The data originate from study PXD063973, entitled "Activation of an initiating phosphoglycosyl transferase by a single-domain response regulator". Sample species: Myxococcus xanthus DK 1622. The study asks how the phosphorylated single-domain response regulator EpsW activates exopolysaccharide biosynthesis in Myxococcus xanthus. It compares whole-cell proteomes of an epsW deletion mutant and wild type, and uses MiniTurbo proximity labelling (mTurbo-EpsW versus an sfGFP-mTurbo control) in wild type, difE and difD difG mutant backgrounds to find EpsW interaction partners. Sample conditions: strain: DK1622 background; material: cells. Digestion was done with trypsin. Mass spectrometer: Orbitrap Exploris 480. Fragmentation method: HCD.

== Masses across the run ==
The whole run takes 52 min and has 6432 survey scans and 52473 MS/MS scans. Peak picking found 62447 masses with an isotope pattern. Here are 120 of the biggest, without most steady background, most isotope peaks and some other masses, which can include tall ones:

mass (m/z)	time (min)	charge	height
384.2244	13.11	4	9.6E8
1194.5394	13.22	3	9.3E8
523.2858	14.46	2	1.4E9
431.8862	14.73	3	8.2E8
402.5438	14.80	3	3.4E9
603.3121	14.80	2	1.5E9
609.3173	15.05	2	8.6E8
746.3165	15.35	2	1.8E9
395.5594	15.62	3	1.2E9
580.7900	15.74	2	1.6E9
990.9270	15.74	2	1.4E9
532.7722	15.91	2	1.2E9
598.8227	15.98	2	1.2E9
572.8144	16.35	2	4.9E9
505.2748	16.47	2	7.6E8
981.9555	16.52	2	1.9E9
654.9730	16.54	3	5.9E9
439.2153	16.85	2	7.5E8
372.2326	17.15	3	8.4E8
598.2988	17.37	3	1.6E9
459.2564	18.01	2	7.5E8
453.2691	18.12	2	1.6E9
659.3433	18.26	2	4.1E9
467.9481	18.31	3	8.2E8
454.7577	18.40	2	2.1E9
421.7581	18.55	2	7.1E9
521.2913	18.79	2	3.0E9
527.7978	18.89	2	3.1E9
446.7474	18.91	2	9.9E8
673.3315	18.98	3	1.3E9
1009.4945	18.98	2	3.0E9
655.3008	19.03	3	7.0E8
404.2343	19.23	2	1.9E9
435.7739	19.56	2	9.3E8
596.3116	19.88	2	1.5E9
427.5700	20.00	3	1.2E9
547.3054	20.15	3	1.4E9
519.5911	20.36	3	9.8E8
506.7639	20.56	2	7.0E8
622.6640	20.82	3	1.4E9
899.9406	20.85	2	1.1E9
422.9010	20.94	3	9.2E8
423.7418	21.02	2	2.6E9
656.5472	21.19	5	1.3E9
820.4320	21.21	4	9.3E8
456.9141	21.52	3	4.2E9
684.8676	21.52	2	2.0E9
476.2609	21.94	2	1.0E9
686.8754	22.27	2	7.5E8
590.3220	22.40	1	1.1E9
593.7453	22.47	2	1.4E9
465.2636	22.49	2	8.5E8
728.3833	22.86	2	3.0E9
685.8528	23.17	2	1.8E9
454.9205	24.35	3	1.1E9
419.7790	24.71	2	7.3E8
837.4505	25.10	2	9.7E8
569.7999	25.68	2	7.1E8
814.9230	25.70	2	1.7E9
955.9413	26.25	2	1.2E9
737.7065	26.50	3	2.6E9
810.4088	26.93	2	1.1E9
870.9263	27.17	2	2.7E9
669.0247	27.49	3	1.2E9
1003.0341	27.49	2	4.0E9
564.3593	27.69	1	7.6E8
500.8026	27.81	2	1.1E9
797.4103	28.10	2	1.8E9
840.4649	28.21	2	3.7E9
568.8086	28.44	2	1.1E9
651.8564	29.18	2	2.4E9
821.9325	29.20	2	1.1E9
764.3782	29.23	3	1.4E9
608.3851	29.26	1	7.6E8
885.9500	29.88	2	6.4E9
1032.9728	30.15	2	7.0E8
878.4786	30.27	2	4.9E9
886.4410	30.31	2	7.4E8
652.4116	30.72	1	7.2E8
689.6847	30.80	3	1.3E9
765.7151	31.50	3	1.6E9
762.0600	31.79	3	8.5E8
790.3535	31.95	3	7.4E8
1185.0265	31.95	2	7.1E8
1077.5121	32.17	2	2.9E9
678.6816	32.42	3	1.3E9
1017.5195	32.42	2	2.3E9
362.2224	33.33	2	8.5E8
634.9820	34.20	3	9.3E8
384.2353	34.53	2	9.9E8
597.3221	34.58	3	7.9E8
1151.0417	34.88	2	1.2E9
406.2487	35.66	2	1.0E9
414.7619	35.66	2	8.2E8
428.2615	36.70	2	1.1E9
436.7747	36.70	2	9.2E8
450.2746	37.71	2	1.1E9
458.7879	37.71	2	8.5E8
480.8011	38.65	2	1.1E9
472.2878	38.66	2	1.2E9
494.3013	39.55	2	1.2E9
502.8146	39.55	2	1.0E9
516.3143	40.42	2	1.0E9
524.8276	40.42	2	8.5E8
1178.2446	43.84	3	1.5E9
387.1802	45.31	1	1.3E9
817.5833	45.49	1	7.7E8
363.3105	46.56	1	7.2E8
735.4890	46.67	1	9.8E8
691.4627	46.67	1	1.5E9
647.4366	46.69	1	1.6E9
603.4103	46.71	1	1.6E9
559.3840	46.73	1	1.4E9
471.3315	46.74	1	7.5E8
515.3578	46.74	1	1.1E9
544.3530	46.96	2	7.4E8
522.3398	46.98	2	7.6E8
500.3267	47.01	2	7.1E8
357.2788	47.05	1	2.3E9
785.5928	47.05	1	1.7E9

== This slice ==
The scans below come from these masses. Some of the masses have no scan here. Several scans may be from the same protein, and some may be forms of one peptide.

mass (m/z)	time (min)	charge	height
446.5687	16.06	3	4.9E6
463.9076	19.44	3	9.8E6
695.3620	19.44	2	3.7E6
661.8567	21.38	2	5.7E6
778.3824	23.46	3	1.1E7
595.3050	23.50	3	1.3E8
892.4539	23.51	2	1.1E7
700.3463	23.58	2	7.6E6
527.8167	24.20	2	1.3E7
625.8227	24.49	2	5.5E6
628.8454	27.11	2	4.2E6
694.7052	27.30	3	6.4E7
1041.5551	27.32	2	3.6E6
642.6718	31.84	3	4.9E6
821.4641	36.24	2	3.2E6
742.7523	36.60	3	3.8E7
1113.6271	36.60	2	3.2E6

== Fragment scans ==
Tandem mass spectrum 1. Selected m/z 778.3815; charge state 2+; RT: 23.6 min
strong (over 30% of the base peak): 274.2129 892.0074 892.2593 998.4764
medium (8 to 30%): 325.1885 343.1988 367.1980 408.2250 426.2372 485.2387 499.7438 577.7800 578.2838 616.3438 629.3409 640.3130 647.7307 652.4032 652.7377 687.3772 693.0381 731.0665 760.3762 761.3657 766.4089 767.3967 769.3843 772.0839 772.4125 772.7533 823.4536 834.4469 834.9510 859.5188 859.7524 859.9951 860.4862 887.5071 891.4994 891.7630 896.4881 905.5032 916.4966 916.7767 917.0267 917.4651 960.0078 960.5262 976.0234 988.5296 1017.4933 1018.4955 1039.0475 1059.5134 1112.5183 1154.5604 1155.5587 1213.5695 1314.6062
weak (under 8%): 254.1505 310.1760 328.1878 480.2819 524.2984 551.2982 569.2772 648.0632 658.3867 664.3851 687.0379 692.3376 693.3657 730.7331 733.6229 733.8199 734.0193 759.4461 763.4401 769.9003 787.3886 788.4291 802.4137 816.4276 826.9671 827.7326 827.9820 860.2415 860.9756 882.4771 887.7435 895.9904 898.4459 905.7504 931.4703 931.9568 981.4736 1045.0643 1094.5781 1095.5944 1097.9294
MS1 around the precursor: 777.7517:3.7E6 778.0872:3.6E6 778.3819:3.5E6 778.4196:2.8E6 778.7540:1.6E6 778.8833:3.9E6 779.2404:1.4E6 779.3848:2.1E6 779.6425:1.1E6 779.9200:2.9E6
Peak identities:
310.1760,y2 +YK
367.1980,y3 +G
480.2819,y4 +L
640.3130,y5 +C[+57.0215]
787.3886,y6 +F
998.4764,y8 +PN
499.7438,y8(2+)
1112.5183,y9 +N
1213.5695,y10 +T
1314.6062,y11 +T
343.1988,b4
769.3843,b8
325.1885,b4-18
426.2372,b5-18
898.4459,b9-18
Candidate peptides:
#1 AAVTTNPNFC[+57.0215]LGYK	very strong, 99%
Source protein: Social gliding motility protein Tgl (tgl, Q1D7T6)
Probable co-eluting peptide: AALTGHLVLSTLHTNDAPGTVSR (3+), giving b6 551.2982, y6 616.3438, y7 687.3772, y10 1017.4933, y11 1154.5604

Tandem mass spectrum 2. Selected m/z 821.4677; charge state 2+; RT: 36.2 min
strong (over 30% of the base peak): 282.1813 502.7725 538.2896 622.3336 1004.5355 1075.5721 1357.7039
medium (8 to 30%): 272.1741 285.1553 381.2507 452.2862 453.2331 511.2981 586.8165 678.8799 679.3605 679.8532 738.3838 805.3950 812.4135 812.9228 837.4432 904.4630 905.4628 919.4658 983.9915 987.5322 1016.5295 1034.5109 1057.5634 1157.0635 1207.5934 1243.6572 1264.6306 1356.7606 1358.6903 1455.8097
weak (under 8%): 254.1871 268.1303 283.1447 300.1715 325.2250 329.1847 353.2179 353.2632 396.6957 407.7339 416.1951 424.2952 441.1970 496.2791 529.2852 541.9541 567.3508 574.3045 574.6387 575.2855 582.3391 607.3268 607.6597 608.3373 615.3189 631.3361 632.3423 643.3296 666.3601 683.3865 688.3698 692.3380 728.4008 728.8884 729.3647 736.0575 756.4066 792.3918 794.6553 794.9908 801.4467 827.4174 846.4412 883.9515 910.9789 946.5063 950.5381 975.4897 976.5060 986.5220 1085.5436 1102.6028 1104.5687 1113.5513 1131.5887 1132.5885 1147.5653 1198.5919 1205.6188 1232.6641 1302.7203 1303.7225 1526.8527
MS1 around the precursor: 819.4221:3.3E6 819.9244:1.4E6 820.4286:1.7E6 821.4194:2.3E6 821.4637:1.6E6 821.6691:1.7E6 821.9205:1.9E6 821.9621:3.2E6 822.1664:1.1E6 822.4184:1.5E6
Peak identities:
567.3508,y6
632.3423,b7
792.3918,b8 +C[+57.0215]
396.6957,b8(2+)
905.4628,b9 +L
453.2331,b9(2+)
1004.5355,b10 +V
502.7725,b10(2+)
1075.5721,b11 +A
538.2896,b11(2+)
586.8165,b12(2+) +P
1243.6572,b13 +A
622.3336,b13(2+)
1356.7606,b14 +L
678.8799,b14(2+)
1455.8097,b15 +V
728.4008,b15(2+)
1526.8527,b16 +A
381.2507,y4-18
986.5220,b10-18
1057.5634,b11-18
529.2852,b11-18(2+)
282.1813,internal PAL
285.1553,internal AVGG
353.2179,internal APAL
452.2862,internal PALVA
Candidate peptides:
#1 HPAVGGLC[+57.0215]LVAPALVAP	strong, 90%
Source protein: Serine aminopeptidase S33 domain-containing protein (MXAN_3284, Q1D790)

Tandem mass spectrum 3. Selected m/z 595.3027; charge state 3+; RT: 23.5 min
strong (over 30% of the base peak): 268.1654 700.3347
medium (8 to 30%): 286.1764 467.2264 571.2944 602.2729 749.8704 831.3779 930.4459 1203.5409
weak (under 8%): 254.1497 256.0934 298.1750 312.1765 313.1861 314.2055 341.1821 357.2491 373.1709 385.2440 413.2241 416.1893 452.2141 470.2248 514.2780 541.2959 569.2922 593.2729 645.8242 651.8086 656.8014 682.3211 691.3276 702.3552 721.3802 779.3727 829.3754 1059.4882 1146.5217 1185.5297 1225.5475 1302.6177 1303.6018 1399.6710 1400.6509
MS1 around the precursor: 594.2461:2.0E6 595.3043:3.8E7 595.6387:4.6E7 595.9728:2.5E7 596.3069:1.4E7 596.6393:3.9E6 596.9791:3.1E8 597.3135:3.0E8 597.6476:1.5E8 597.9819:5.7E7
Peak identities:
312.1765,y2 +HR
413.2241,y3 +T
514.2780,y4 +T
571.2944,y5 +G
700.3347,y6 +E
831.3779,y7 +M
416.1893,y7(2+)
930.4459,y8 +V
1059.4882,y9 +E
1146.5217,y10 +S
1203.5409,y11 +G
602.2729,y11(2+)
1302.6177,y12 +V
651.8086,y12(2+)
1399.6710,y13 +P
749.8704,y14(2+) +V
286.1764,b3 +ATL
385.2440,b4 +V
682.3211,y6-18
1185.5297,y11-18
593.2729,y11-18(2+)
691.3276,y13-18(2+)
268.1654,b3-18
357.2491,a4
254.1497,internal PVG
314.2055,internal TLV
341.1821,internal PVGS
373.1709,internal VGSE
470.2248,internal PVGSE
569.2922,internal PVGSEV
Candidate peptides:
#1 ATLVPVGSEVMEGTTHR	very strong, 99%
Source protein: Serine aminopeptidase S33 domain-containing protein (MXAN_3284, Q1D790)

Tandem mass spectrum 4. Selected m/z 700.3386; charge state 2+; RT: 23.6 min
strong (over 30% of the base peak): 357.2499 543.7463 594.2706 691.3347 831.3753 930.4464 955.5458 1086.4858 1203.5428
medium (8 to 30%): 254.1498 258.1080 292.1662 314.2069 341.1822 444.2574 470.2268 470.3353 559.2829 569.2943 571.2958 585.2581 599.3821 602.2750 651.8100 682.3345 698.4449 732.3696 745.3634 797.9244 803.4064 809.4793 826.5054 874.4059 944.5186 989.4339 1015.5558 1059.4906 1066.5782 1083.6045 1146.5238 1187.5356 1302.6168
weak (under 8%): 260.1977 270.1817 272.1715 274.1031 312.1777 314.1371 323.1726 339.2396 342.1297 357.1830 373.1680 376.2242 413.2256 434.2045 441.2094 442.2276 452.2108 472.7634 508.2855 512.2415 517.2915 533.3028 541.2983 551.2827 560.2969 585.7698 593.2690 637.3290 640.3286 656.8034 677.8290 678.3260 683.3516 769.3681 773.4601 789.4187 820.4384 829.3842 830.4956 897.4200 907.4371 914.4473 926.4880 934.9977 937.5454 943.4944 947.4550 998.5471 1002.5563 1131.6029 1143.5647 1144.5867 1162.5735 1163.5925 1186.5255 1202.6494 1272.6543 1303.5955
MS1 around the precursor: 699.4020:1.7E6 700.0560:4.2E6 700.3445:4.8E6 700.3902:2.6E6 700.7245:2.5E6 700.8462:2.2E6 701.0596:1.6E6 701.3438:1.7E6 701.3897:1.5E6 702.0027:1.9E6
Against scan 3, the neutral mass is about 384.22 Da lighter. The peaks in common include scan 3's y7, y8, y9, y10, y11, y11(2+), y12 and y12(2+).
Peak identities:
312.1777,y2 +HR
413.2256,y3 +T
571.2958,y5 +GT
831.3753,y7 +ME
930.4464,y8 +V
1059.4906,y9 +E
1146.5238,y10 +S
1203.5428,y11 +G
602.2750,y11(2+)
1302.6168,y12 +V
651.8100,y12(2+)
254.1498,b3 +PVG
341.1822,b4 +S
470.2268,b5 +E
569.2943,b6 +V
829.3842,b8 +ME
1186.5255,y11-17
593.2690,y11-18(2+)
323.1726,b4-18
452.2108,b5-18
551.2827,b6-18
442.2276,a5
541.2983,a6
691.3347,parent-18(2+)
274.1031,internal GSE
Candidate peptides:
#1 PVGSEVMEGTTHR	very strong, 99%
Source protein: Serine aminopeptidase S33 domain-containing protein (MXAN_3284, Q1D790)

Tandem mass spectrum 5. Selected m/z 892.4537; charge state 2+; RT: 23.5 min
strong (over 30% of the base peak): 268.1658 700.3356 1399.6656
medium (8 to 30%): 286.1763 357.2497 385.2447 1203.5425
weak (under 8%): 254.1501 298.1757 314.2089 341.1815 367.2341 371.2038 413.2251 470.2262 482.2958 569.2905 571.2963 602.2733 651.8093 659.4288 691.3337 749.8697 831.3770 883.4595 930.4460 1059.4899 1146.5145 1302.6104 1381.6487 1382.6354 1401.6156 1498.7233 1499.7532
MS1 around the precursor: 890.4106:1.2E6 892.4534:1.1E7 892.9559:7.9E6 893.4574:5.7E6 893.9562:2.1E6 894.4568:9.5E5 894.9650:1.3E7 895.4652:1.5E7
Same neutral mass as scan 3, in a different charge state and at about the same time. The peaks in common include that scan's y9, y10, y11, y11(2+), y12, y12(2+), y13 and y14(2+).
Peak identities:
413.2251,y3 +THR
571.2963,y5 +GT
700.3356,y6 +E
831.3770,y7 +M
930.4460,y8 +V
1059.4899,y9 +E
1146.5145,y10 +S
1203.5425,y11 +G
602.2733,y11(2+)
1302.6104,y12 +V
651.8093,y12(2+)
1399.6656,y13 +P
1498.7233,y14 +V
749.8697,y14(2+)
286.1763,b3 +ATL
385.2447,b4 +V
482.2958,b5 +P
1381.6487,y13-18
1382.6354,y13-17
691.3337,y13-18(2+)
268.1658,b3-18
367.2341,b4-18
357.2497,a4
254.1501,internal PVG
314.2089,internal TLV
341.1815,internal PVGS
470.2262,internal PVGSE
569.2905,internal PVGSEV
Candidate peptides:
#1 ATLVPVGSEVMEGTTHR	very strong, 99%
Source protein: Serine aminopeptidase S33 domain-containing protein (MXAN_3284, Q1D790)

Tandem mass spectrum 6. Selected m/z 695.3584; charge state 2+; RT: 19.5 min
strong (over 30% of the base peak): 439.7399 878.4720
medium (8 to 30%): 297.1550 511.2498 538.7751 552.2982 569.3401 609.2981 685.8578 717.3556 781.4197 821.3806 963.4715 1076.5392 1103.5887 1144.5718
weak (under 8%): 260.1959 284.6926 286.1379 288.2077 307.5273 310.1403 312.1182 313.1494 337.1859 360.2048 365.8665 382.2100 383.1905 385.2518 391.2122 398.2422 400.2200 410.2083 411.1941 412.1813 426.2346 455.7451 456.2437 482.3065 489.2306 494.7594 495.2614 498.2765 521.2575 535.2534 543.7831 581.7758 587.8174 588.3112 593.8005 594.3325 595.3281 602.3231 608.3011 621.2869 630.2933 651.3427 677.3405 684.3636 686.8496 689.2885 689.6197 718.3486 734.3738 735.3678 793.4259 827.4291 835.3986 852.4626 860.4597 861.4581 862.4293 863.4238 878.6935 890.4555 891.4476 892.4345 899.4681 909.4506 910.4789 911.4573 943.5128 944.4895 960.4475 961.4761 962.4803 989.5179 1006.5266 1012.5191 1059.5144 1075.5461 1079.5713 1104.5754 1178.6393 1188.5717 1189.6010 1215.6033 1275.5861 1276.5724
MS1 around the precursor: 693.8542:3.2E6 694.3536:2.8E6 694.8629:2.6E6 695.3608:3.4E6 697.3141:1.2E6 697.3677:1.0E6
Peak identities:
609.2981,y5
821.3806,y7 +PD
411.1941,y7(2+)
1076.5392,y9 +VR
538.7751,y9(2+)
569.3401,b5
781.4197,b7 +PD
391.2122,b7(2+)
1144.5718,b10 +FSE
1215.6033,b11 +A
608.3011,b11(2+)
960.4475,y8-17
1059.5144,y9-17
1188.5717,y10-17
382.2100,b7-18(2+)
910.4789,b8-18
911.4573,b8-17
455.7451,b8-18(2+)
456.2437,b8-17(2+)
686.8496,parent-17(2+)
Candidate peptides:
#1 ALEVRPDFSEAR	strong, 90%
Source protein: Social gliding motility protein Tgl (tgl, Q1D7T6)

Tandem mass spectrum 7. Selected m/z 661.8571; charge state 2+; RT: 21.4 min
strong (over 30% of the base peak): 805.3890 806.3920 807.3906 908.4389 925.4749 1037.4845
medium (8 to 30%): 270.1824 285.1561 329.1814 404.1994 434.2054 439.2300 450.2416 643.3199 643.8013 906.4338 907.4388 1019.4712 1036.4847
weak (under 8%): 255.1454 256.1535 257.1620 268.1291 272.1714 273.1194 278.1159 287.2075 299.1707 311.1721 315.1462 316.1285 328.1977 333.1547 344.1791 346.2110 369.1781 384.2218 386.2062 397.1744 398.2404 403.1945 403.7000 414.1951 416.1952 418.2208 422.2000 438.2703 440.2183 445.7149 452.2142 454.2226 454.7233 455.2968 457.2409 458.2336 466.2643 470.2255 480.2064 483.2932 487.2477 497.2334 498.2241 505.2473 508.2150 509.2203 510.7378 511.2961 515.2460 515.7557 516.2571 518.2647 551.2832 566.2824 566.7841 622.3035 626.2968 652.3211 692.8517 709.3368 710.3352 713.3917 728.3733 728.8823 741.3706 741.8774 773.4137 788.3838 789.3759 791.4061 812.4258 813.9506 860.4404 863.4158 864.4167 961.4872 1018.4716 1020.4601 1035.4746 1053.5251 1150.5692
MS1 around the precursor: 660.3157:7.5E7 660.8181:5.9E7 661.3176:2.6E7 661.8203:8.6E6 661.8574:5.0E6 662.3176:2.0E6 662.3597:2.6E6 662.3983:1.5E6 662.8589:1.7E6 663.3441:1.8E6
Peak identities:
272.1714,y2 +PR
713.3917,y6
925.4749,y8 +PD
1053.5251,y9 +Q
270.1824,b3 +VGL
398.2404,b4 +Q
255.1454,y2-17
908.4389,y8-17
454.7233,y8-17(2+)
518.2647,y9-18(2+)
Candidate peptides:
#1 VGLQPDEVNVPR	strong, 90%
Source protein: Putative cysteine ligase BshC (bshC, Q1CZ49)
Probable co-eluting peptide: GNLETPSLSMDR (2+), giving b3 285.1561, b4 414.1951, y4 508.2150, b5 515.2460, y7 805.3890, y8 906.4338, y9 1035.4746

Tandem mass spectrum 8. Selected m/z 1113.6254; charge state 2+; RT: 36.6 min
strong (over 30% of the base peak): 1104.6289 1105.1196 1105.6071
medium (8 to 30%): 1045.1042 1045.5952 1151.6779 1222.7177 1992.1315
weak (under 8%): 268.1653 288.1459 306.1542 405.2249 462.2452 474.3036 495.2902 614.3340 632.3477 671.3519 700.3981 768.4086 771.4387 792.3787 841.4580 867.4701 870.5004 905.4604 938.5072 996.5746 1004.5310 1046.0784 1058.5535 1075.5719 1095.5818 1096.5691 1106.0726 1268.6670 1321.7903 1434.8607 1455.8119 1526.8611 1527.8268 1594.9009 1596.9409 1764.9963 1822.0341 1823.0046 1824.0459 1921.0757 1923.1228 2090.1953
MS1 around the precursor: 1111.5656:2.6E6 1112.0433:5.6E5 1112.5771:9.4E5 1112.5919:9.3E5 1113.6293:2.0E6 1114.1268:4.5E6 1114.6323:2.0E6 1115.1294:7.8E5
Compared with scan 2, this peptide measures about 584.32 Da heavier. The peaks in common include that scan's b7, b8, b9, b10, b11, b15 and b16. Moved by the same mass: scan 2's y6 to 1151.6779 (y11 here).
Peak identities:
474.3036,y4
700.3981,y6 +PE
771.4387,y7 +A
870.5004,y8 +V
1151.6779,y11 +PAL
1222.7177,y12 +A
1321.7903,y13 +V
1434.8607,y14 +L
1594.9009,y15 +C[+57.0215]
1764.9963,y17 +GL
1822.0341,y18 +G
1921.0757,y19 +V
1992.1315,y20 +A
996.5746,y20(2+)
1045.1042,y21(2+) +P
306.1542,b3 +HPA
405.2249,b4 +V
462.2452,b5 +G
632.3477,b7 +GL
792.3787,b8 +C[+57.0215]
905.4604,b9 +L
1004.5310,b10 +V
1075.5719,b11 +A
1455.8119,b15
1526.8611,b16 +A
288.1459,b3-18
614.3340,b7-18
1104.6289,parent-18(2+)
1105.1196,parent-17(2+)
268.1653,internal PAV
495.2902,internal PAVGGL
Candidate peptides:
#1 HPAVGGLC[+57.0215]LVAPALVAPEVLSR	very strong, 99%
Source protein: Serine aminopeptidase S33 domain-containing protein (MXAN_3284, Q1D790)

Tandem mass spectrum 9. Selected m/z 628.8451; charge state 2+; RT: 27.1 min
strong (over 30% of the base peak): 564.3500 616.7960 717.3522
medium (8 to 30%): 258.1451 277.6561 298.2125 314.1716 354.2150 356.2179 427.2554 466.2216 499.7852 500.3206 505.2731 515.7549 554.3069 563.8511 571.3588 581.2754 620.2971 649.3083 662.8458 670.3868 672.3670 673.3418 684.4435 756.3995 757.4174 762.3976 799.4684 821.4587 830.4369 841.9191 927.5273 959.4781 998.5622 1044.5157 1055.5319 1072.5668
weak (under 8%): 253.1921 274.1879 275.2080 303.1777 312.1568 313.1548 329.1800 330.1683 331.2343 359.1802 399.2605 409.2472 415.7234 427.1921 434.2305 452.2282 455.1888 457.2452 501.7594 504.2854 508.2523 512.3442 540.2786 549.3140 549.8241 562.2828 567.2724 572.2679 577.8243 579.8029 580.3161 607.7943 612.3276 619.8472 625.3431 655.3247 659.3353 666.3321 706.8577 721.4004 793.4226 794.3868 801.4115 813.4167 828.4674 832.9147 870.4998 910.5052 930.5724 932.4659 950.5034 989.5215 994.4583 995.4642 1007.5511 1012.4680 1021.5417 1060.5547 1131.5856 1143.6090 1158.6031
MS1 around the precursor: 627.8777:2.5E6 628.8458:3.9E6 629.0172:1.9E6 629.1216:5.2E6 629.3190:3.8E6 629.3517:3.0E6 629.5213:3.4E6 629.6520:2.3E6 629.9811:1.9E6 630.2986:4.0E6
Peak identities:
505.2731,y5
620.2971,y6 +D
717.3522,y7 +P
359.1802,y7(2+)
830.4369,y8 +L
415.7234,y8(2+)
959.4781,y9 +E
1072.5668,y10 +L
1143.6090,y11 +A
298.2125,b3 +LAL
427.2554,b4 +E
813.4167,y8-17
1055.5319,y10-17
409.2472,b4-18
399.2605,a4
619.8472,parent-18(2+)
314.1716,internal ALE
356.2179,internal LEL
Candidate peptides:
#1 LALELPDAATSR	very strong, 99%
Source protein: Putative cysteine ligase BshC (bshC, Q1CZ49)
Probable co-eluting peptide: ATQDIHGAHVMALLGDSVTTDHISPAGNIAK (5+), giving y3 331.2343, y7 670.3868, y8 757.4174, y9 870.4998

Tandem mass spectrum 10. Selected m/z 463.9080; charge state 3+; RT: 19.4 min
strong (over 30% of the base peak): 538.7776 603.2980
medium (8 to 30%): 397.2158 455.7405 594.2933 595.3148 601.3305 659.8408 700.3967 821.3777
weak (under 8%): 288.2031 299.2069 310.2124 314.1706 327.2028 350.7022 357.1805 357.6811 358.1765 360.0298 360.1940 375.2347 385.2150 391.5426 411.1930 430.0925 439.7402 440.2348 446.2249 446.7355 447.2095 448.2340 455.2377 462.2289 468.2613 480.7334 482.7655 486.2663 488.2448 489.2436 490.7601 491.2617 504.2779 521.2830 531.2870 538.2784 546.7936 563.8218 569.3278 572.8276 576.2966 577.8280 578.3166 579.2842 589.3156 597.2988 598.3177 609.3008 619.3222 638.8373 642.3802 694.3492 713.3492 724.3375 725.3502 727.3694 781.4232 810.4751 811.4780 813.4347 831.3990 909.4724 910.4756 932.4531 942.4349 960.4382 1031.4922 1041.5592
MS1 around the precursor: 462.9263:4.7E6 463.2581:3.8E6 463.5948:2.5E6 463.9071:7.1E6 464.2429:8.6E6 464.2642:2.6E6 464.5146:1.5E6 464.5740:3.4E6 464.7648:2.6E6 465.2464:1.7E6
The same neutral mass as scan 6, in a different charge state and at about the same time. Shared peaks include scan 6's b7, y5, y7, y7(2+) and y9(2+).
Peak identities:
462.2289,y4
609.3008,y5 +F
821.3777,y7 +PD
411.1930,y7(2+)
489.2436,y8(2+) +R
538.7776,y9(2+) +V
603.2980,y10(2+) +E
659.8408,y11(2+) +L
314.1706,b3 +ALE
781.4232,b7
480.7334,y8-17(2+)
594.2933,y10-18(2+)
910.4756,b8-18
455.7405,b8-18(2+)
Candidate peptides:
#1 ALEVRPDFSEAR	very strong, 99%
Source protein: Social gliding motility protein Tgl (tgl, Q1D7T6)
Probable co-eluting peptide: LPVPAPVHQAAMR (3+), giving b3 310.2124, y4 448.2340, y6 713.3492, b8 811.4780, y8 909.4724

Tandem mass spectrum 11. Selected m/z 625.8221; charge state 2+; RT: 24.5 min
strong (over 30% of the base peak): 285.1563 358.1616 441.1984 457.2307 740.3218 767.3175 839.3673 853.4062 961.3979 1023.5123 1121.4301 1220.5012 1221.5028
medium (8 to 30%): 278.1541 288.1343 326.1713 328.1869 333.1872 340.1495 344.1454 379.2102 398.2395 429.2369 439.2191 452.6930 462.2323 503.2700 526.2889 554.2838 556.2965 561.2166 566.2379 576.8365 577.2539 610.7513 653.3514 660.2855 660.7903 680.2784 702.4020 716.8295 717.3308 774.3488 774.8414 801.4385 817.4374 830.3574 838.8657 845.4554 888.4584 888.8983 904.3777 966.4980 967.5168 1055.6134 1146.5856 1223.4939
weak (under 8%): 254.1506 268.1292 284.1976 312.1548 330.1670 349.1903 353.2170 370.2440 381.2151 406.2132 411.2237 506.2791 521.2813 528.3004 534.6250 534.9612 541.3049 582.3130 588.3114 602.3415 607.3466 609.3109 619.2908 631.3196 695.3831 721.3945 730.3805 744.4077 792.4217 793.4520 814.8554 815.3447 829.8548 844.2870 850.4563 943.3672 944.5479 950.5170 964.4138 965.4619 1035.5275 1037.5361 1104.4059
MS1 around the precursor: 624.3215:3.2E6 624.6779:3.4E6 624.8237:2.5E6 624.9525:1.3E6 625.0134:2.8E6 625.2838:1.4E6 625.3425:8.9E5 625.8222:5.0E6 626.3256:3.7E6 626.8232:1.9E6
Peak identities:
333.1872,y3 +TGR
462.2323,y4 +E
577.2539,y5 +D
740.3218,y6 +Y
853.4062,y7 +I
966.4980,y8 +L
1023.5123,y9 +G
285.1563,b3 +NLG
398.2395,b4 +L
268.1292,b3-17
381.2151,b4-17
370.2440,a4
284.1976,internal LGL
Candidate peptides:
#1 NLGLIYDETGR	very strong, 99%
Source protein: Social gliding motility protein Tgl (tgl, Q1D7T6)

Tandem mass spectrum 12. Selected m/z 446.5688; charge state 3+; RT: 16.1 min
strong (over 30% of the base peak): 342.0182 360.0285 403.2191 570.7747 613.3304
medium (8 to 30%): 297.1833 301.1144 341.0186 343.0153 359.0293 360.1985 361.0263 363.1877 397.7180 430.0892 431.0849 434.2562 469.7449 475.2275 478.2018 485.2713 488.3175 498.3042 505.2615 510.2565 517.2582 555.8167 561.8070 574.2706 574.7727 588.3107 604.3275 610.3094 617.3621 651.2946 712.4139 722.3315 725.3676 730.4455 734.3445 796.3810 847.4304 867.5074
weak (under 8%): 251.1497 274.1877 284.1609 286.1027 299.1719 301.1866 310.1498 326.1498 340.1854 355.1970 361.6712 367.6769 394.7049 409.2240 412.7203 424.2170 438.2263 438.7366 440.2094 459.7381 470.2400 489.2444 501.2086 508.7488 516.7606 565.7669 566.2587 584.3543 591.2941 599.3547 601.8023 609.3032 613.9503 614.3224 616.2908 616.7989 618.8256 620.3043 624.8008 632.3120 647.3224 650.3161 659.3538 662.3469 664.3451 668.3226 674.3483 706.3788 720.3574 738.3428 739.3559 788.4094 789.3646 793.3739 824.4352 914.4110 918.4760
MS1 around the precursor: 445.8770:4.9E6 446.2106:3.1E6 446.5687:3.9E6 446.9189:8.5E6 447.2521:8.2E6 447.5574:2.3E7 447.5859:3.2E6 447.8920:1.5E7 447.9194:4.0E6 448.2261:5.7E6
Peak identities:
360.1985,y3 +QGR
475.2275,y4 +D
588.3107,y5 +L
725.3676,y6 +H
363.1877,y6(2+)
824.4352,y7 +V
412.7203,y7(2+)
469.7449,y8(2+) +N
505.2615,y9(2+) +A
561.8070,y10(2+) +L
618.8256,y11(2+) +N
613.3304,b6
610.3094,y11-17(2+)
301.1866,a3
299.1719,internal NLA
301.1144,internal DQG
Candidate peptides:
#1 TNLANVHLDQGR	very strong, 99%
Source protein: Social gliding motility protein Tgl (tgl, Q1D7T6)

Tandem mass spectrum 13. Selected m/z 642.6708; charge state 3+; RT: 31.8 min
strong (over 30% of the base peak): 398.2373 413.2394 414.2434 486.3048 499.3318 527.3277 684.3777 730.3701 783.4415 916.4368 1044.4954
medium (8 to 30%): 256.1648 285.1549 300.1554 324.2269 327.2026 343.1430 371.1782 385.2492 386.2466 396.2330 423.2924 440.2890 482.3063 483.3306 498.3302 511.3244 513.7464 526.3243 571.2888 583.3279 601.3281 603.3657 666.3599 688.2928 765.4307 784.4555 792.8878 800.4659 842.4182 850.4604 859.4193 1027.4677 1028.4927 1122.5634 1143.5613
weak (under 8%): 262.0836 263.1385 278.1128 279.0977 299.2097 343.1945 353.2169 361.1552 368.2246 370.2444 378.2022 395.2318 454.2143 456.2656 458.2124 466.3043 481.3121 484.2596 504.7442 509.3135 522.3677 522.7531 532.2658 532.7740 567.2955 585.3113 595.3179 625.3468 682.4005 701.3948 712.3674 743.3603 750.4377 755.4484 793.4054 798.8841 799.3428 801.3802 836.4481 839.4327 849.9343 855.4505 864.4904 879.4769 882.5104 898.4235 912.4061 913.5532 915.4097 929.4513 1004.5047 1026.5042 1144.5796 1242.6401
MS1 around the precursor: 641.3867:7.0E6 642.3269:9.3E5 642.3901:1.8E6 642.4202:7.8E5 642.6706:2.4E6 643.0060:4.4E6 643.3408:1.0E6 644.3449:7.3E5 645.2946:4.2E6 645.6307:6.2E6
Peak identities:
385.2492,y3 +RLP
486.3048,y4 +T
601.3281,y5 +D
730.3701,y6 +E
859.4193,y7 +E
916.4368,y8 +G
1044.4954,y9 +Q
522.7531,y9(2+)
1143.5613,y10 +V
1242.6401,y11 +V
361.1552,b3 +VTC[+57.0215]
458.2124,b4 +P
571.2888,b5 +L
684.3777,b6 +L
783.4415,b7 +V
882.5104,b8 +V
368.2246,y3-17
583.3279,y5-18
712.3674,y6-18
898.4235,y8-18
1026.5042,y9-18
1027.4677,y9-17
513.7464,y9-18(2+)
343.1430,b3-18
666.3599,b6-18
765.4307,b7-18
864.4904,b8-18
755.4484,a7
285.1549,internal VQG
324.2269,internal PLL
327.2026,internal VVQ
440.2890,internal LVVQ
484.2596,internal C[+57.0215]PLL
522.3677,internal PLLVV
Candidate peptides:
#1 VTC[+57.0215]PLLVVQGEEDTRLP	very strong, 99%
Source protein: Serine aminopeptidase S33 domain-containing protein (MXAN_3284, Q1D790)

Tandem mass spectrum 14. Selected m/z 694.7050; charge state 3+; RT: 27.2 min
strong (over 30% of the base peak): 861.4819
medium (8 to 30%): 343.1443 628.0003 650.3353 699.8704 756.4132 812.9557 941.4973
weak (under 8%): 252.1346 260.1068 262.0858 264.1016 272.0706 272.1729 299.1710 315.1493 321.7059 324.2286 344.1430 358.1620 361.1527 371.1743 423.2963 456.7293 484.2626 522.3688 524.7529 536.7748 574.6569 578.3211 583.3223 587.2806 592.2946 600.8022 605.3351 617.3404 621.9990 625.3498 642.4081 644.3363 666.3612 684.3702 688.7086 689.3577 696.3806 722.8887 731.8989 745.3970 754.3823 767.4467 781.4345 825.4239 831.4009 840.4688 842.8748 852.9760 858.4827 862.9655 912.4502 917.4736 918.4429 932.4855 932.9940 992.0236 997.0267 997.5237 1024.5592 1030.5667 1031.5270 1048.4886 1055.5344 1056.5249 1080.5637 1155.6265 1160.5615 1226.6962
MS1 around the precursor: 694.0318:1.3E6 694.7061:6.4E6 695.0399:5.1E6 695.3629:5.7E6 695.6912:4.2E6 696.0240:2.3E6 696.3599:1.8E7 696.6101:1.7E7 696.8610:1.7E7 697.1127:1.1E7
Against scan 13, this peptide measures about 156.10 Da heavier. Recurring here: scan 13's b3 and b6. Moved by the same mass, divided by the ion's charge: that scan's y4 to 642.4081 (y5 here), y9(2+) to 600.8022 (y10(2+) here).
Peak identities:
272.1729,y2 +PR
642.4081,y5 +TRL
321.7059,y5(2+)
536.7748,y9(2+)
600.8022,y10(2+) +Q
650.3353,y11(2+) +V
699.8704,y12(2+) +V
756.4132,y13(2+) +L
812.9557,y14(2+) +L
861.4819,y15(2+) +P
574.6569,y15(3+)
941.4973,y16(2+) +C[+57.0215]
628.0003,y16(3+)
992.0236,y17(2+) +T
361.1527,b3 +VTC[+57.0215]
684.3702,b6 +PLL
592.2946,y10-17(2+)
852.9760,y15-17(2+)
932.4855,y16-18(2+)
932.9940,y16-17(2+)
343.1443,b3-18
666.3612,b6-18
688.7086,parent-18(3+)
262.0858,internal TC[+57.0215]
324.2286,internal PLL
371.1743,internal C[+57.0215]PL
423.2963,internal PLLV
484.2626,internal C[+57.0215]PLL
522.3688,internal PLLVV
Candidate peptides:
#1 VTC[+57.0215]PLLVVQGEEDTRLPR	very strong, 99%
Source protein: Serine aminopeptidase S33 domain-containing protein (MXAN_3284, Q1D790)

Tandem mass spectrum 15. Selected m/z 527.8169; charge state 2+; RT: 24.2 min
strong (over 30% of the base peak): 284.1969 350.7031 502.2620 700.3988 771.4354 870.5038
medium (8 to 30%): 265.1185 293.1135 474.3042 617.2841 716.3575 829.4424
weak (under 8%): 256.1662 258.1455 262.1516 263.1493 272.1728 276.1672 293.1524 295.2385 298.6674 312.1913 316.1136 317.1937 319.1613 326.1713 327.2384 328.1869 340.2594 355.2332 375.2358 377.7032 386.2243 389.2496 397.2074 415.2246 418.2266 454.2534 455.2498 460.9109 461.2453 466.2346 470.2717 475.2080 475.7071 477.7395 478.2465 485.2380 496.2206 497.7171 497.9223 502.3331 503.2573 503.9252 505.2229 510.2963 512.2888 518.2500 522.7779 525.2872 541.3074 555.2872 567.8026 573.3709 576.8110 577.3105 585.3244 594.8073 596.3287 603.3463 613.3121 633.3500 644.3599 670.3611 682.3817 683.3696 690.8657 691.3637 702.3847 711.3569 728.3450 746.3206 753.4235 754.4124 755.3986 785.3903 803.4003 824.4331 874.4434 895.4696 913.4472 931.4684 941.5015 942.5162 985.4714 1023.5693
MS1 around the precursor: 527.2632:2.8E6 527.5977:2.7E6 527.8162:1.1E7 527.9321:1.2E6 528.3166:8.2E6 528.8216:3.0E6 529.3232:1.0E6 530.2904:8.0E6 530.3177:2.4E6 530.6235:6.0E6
Compared with scan 8, this peptide measures about 1171.62 Da lighter. Shared peaks include scan 8's y4, y6, y7 and y8. Moved by the same mass: scan 8's b15 to 284.1969 (b3 here).
Peak identities:
262.1516,y2 +SR
375.2358,y3 +L
474.3042,y4 +V
603.3463,y5 +E
700.3988,y6 +P
350.7031,y6(2+)
771.4354,y7 +A
386.2243,y7(2+)
870.5038,y8 +V
284.1969,b3 +ALV
355.2332,b4 +A
682.3817,y6-18
683.3696,y6-17
753.4235,y7-18
754.4124,y7-17
327.2384,a4
326.1713,internal PEV
397.2074,internal VAPE
Candidate peptides:
#1 ALVAPEVLSR	very strong, 99%
Source protein: Serine aminopeptidase S33 domain-containing protein (MXAN_3284, Q1D790)

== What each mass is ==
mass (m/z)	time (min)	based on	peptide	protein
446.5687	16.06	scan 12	TNLANVHLDQGR	tgl
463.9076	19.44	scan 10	ALEVRPDFSEAR	tgl
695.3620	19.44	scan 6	ALEVRPDFSEAR	tgl
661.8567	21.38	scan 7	VGLQPDEVNVPR	bshC
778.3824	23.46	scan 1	AAVTTNPNFC[+57.0215]LGYK	tgl
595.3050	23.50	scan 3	ATLVPVGSEVMEGTTHR	Serine aminopeptidase S33 domain-containing protein (Q1D790)
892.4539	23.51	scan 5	ATLVPVGSEVMEGTTHR	Serine aminopeptidase S33 domain-containing protein (Q1D790)
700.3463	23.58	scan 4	PVGSEVMEGTTHR	Serine aminopeptidase S33 domain-containing protein (Q1D790)
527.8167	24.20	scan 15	ALVAPEVLSR	Serine aminopeptidase S33 domain-containing protein (Q1D790)
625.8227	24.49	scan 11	NLGLIYDETGR	tgl
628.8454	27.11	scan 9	LALELPDAATSR	bshC
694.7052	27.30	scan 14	VTC[+57.0215]PLLVVQGEEDTRLPR	Serine aminopeptidase S33 domain-containing protein (Q1D790)
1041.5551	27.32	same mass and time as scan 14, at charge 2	VTC[+57.0215]PLLVVQGEEDTRLPR	Serine aminopeptidase S33 domain-containing protein (Q1D790)
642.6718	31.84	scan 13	VTC[+57.0215]PLLVVQGEEDTRLP	Serine aminopeptidase S33 domain-containing protein (Q1D790)
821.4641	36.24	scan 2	HPAVGGLC[+57.0215]LVAPALVAP	Serine aminopeptidase S33 domain-containing protein (Q1D790)
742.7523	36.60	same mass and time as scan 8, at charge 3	HPAVGGLC[+57.0215]LVAPALVAPEVLSR	Serine aminopeptidase S33 domain-containing protein (Q1D790)
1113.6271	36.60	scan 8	HPAVGGLC[+57.0215]LVAPALVAPEVLSR	Serine aminopeptidase S33 domain-containing protein (Q1D790)

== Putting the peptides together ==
- Scans 1, 6, 10, 11 and 12: 4 peptides of Social gliding motility protein Tgl (tgl, Q1D7T6). These scans cover residues 93-116 and 162-186 of its 253 residues.
- Scans 2, 3, 4, 5, 8, 13, 14 and 15: 7 peptides of Serine aminopeptidase S33 domain-containing protein (MXAN_3284, Q1D790). These scans cover residues 11-27 and 126-165 of its 210 residues.
- Scans 7 and 9: 2 peptides of Putative cysteine ligase BshC (bshC, Q1CZ49). These scans cover residues 162-173 and 409-420 of its 557 residues.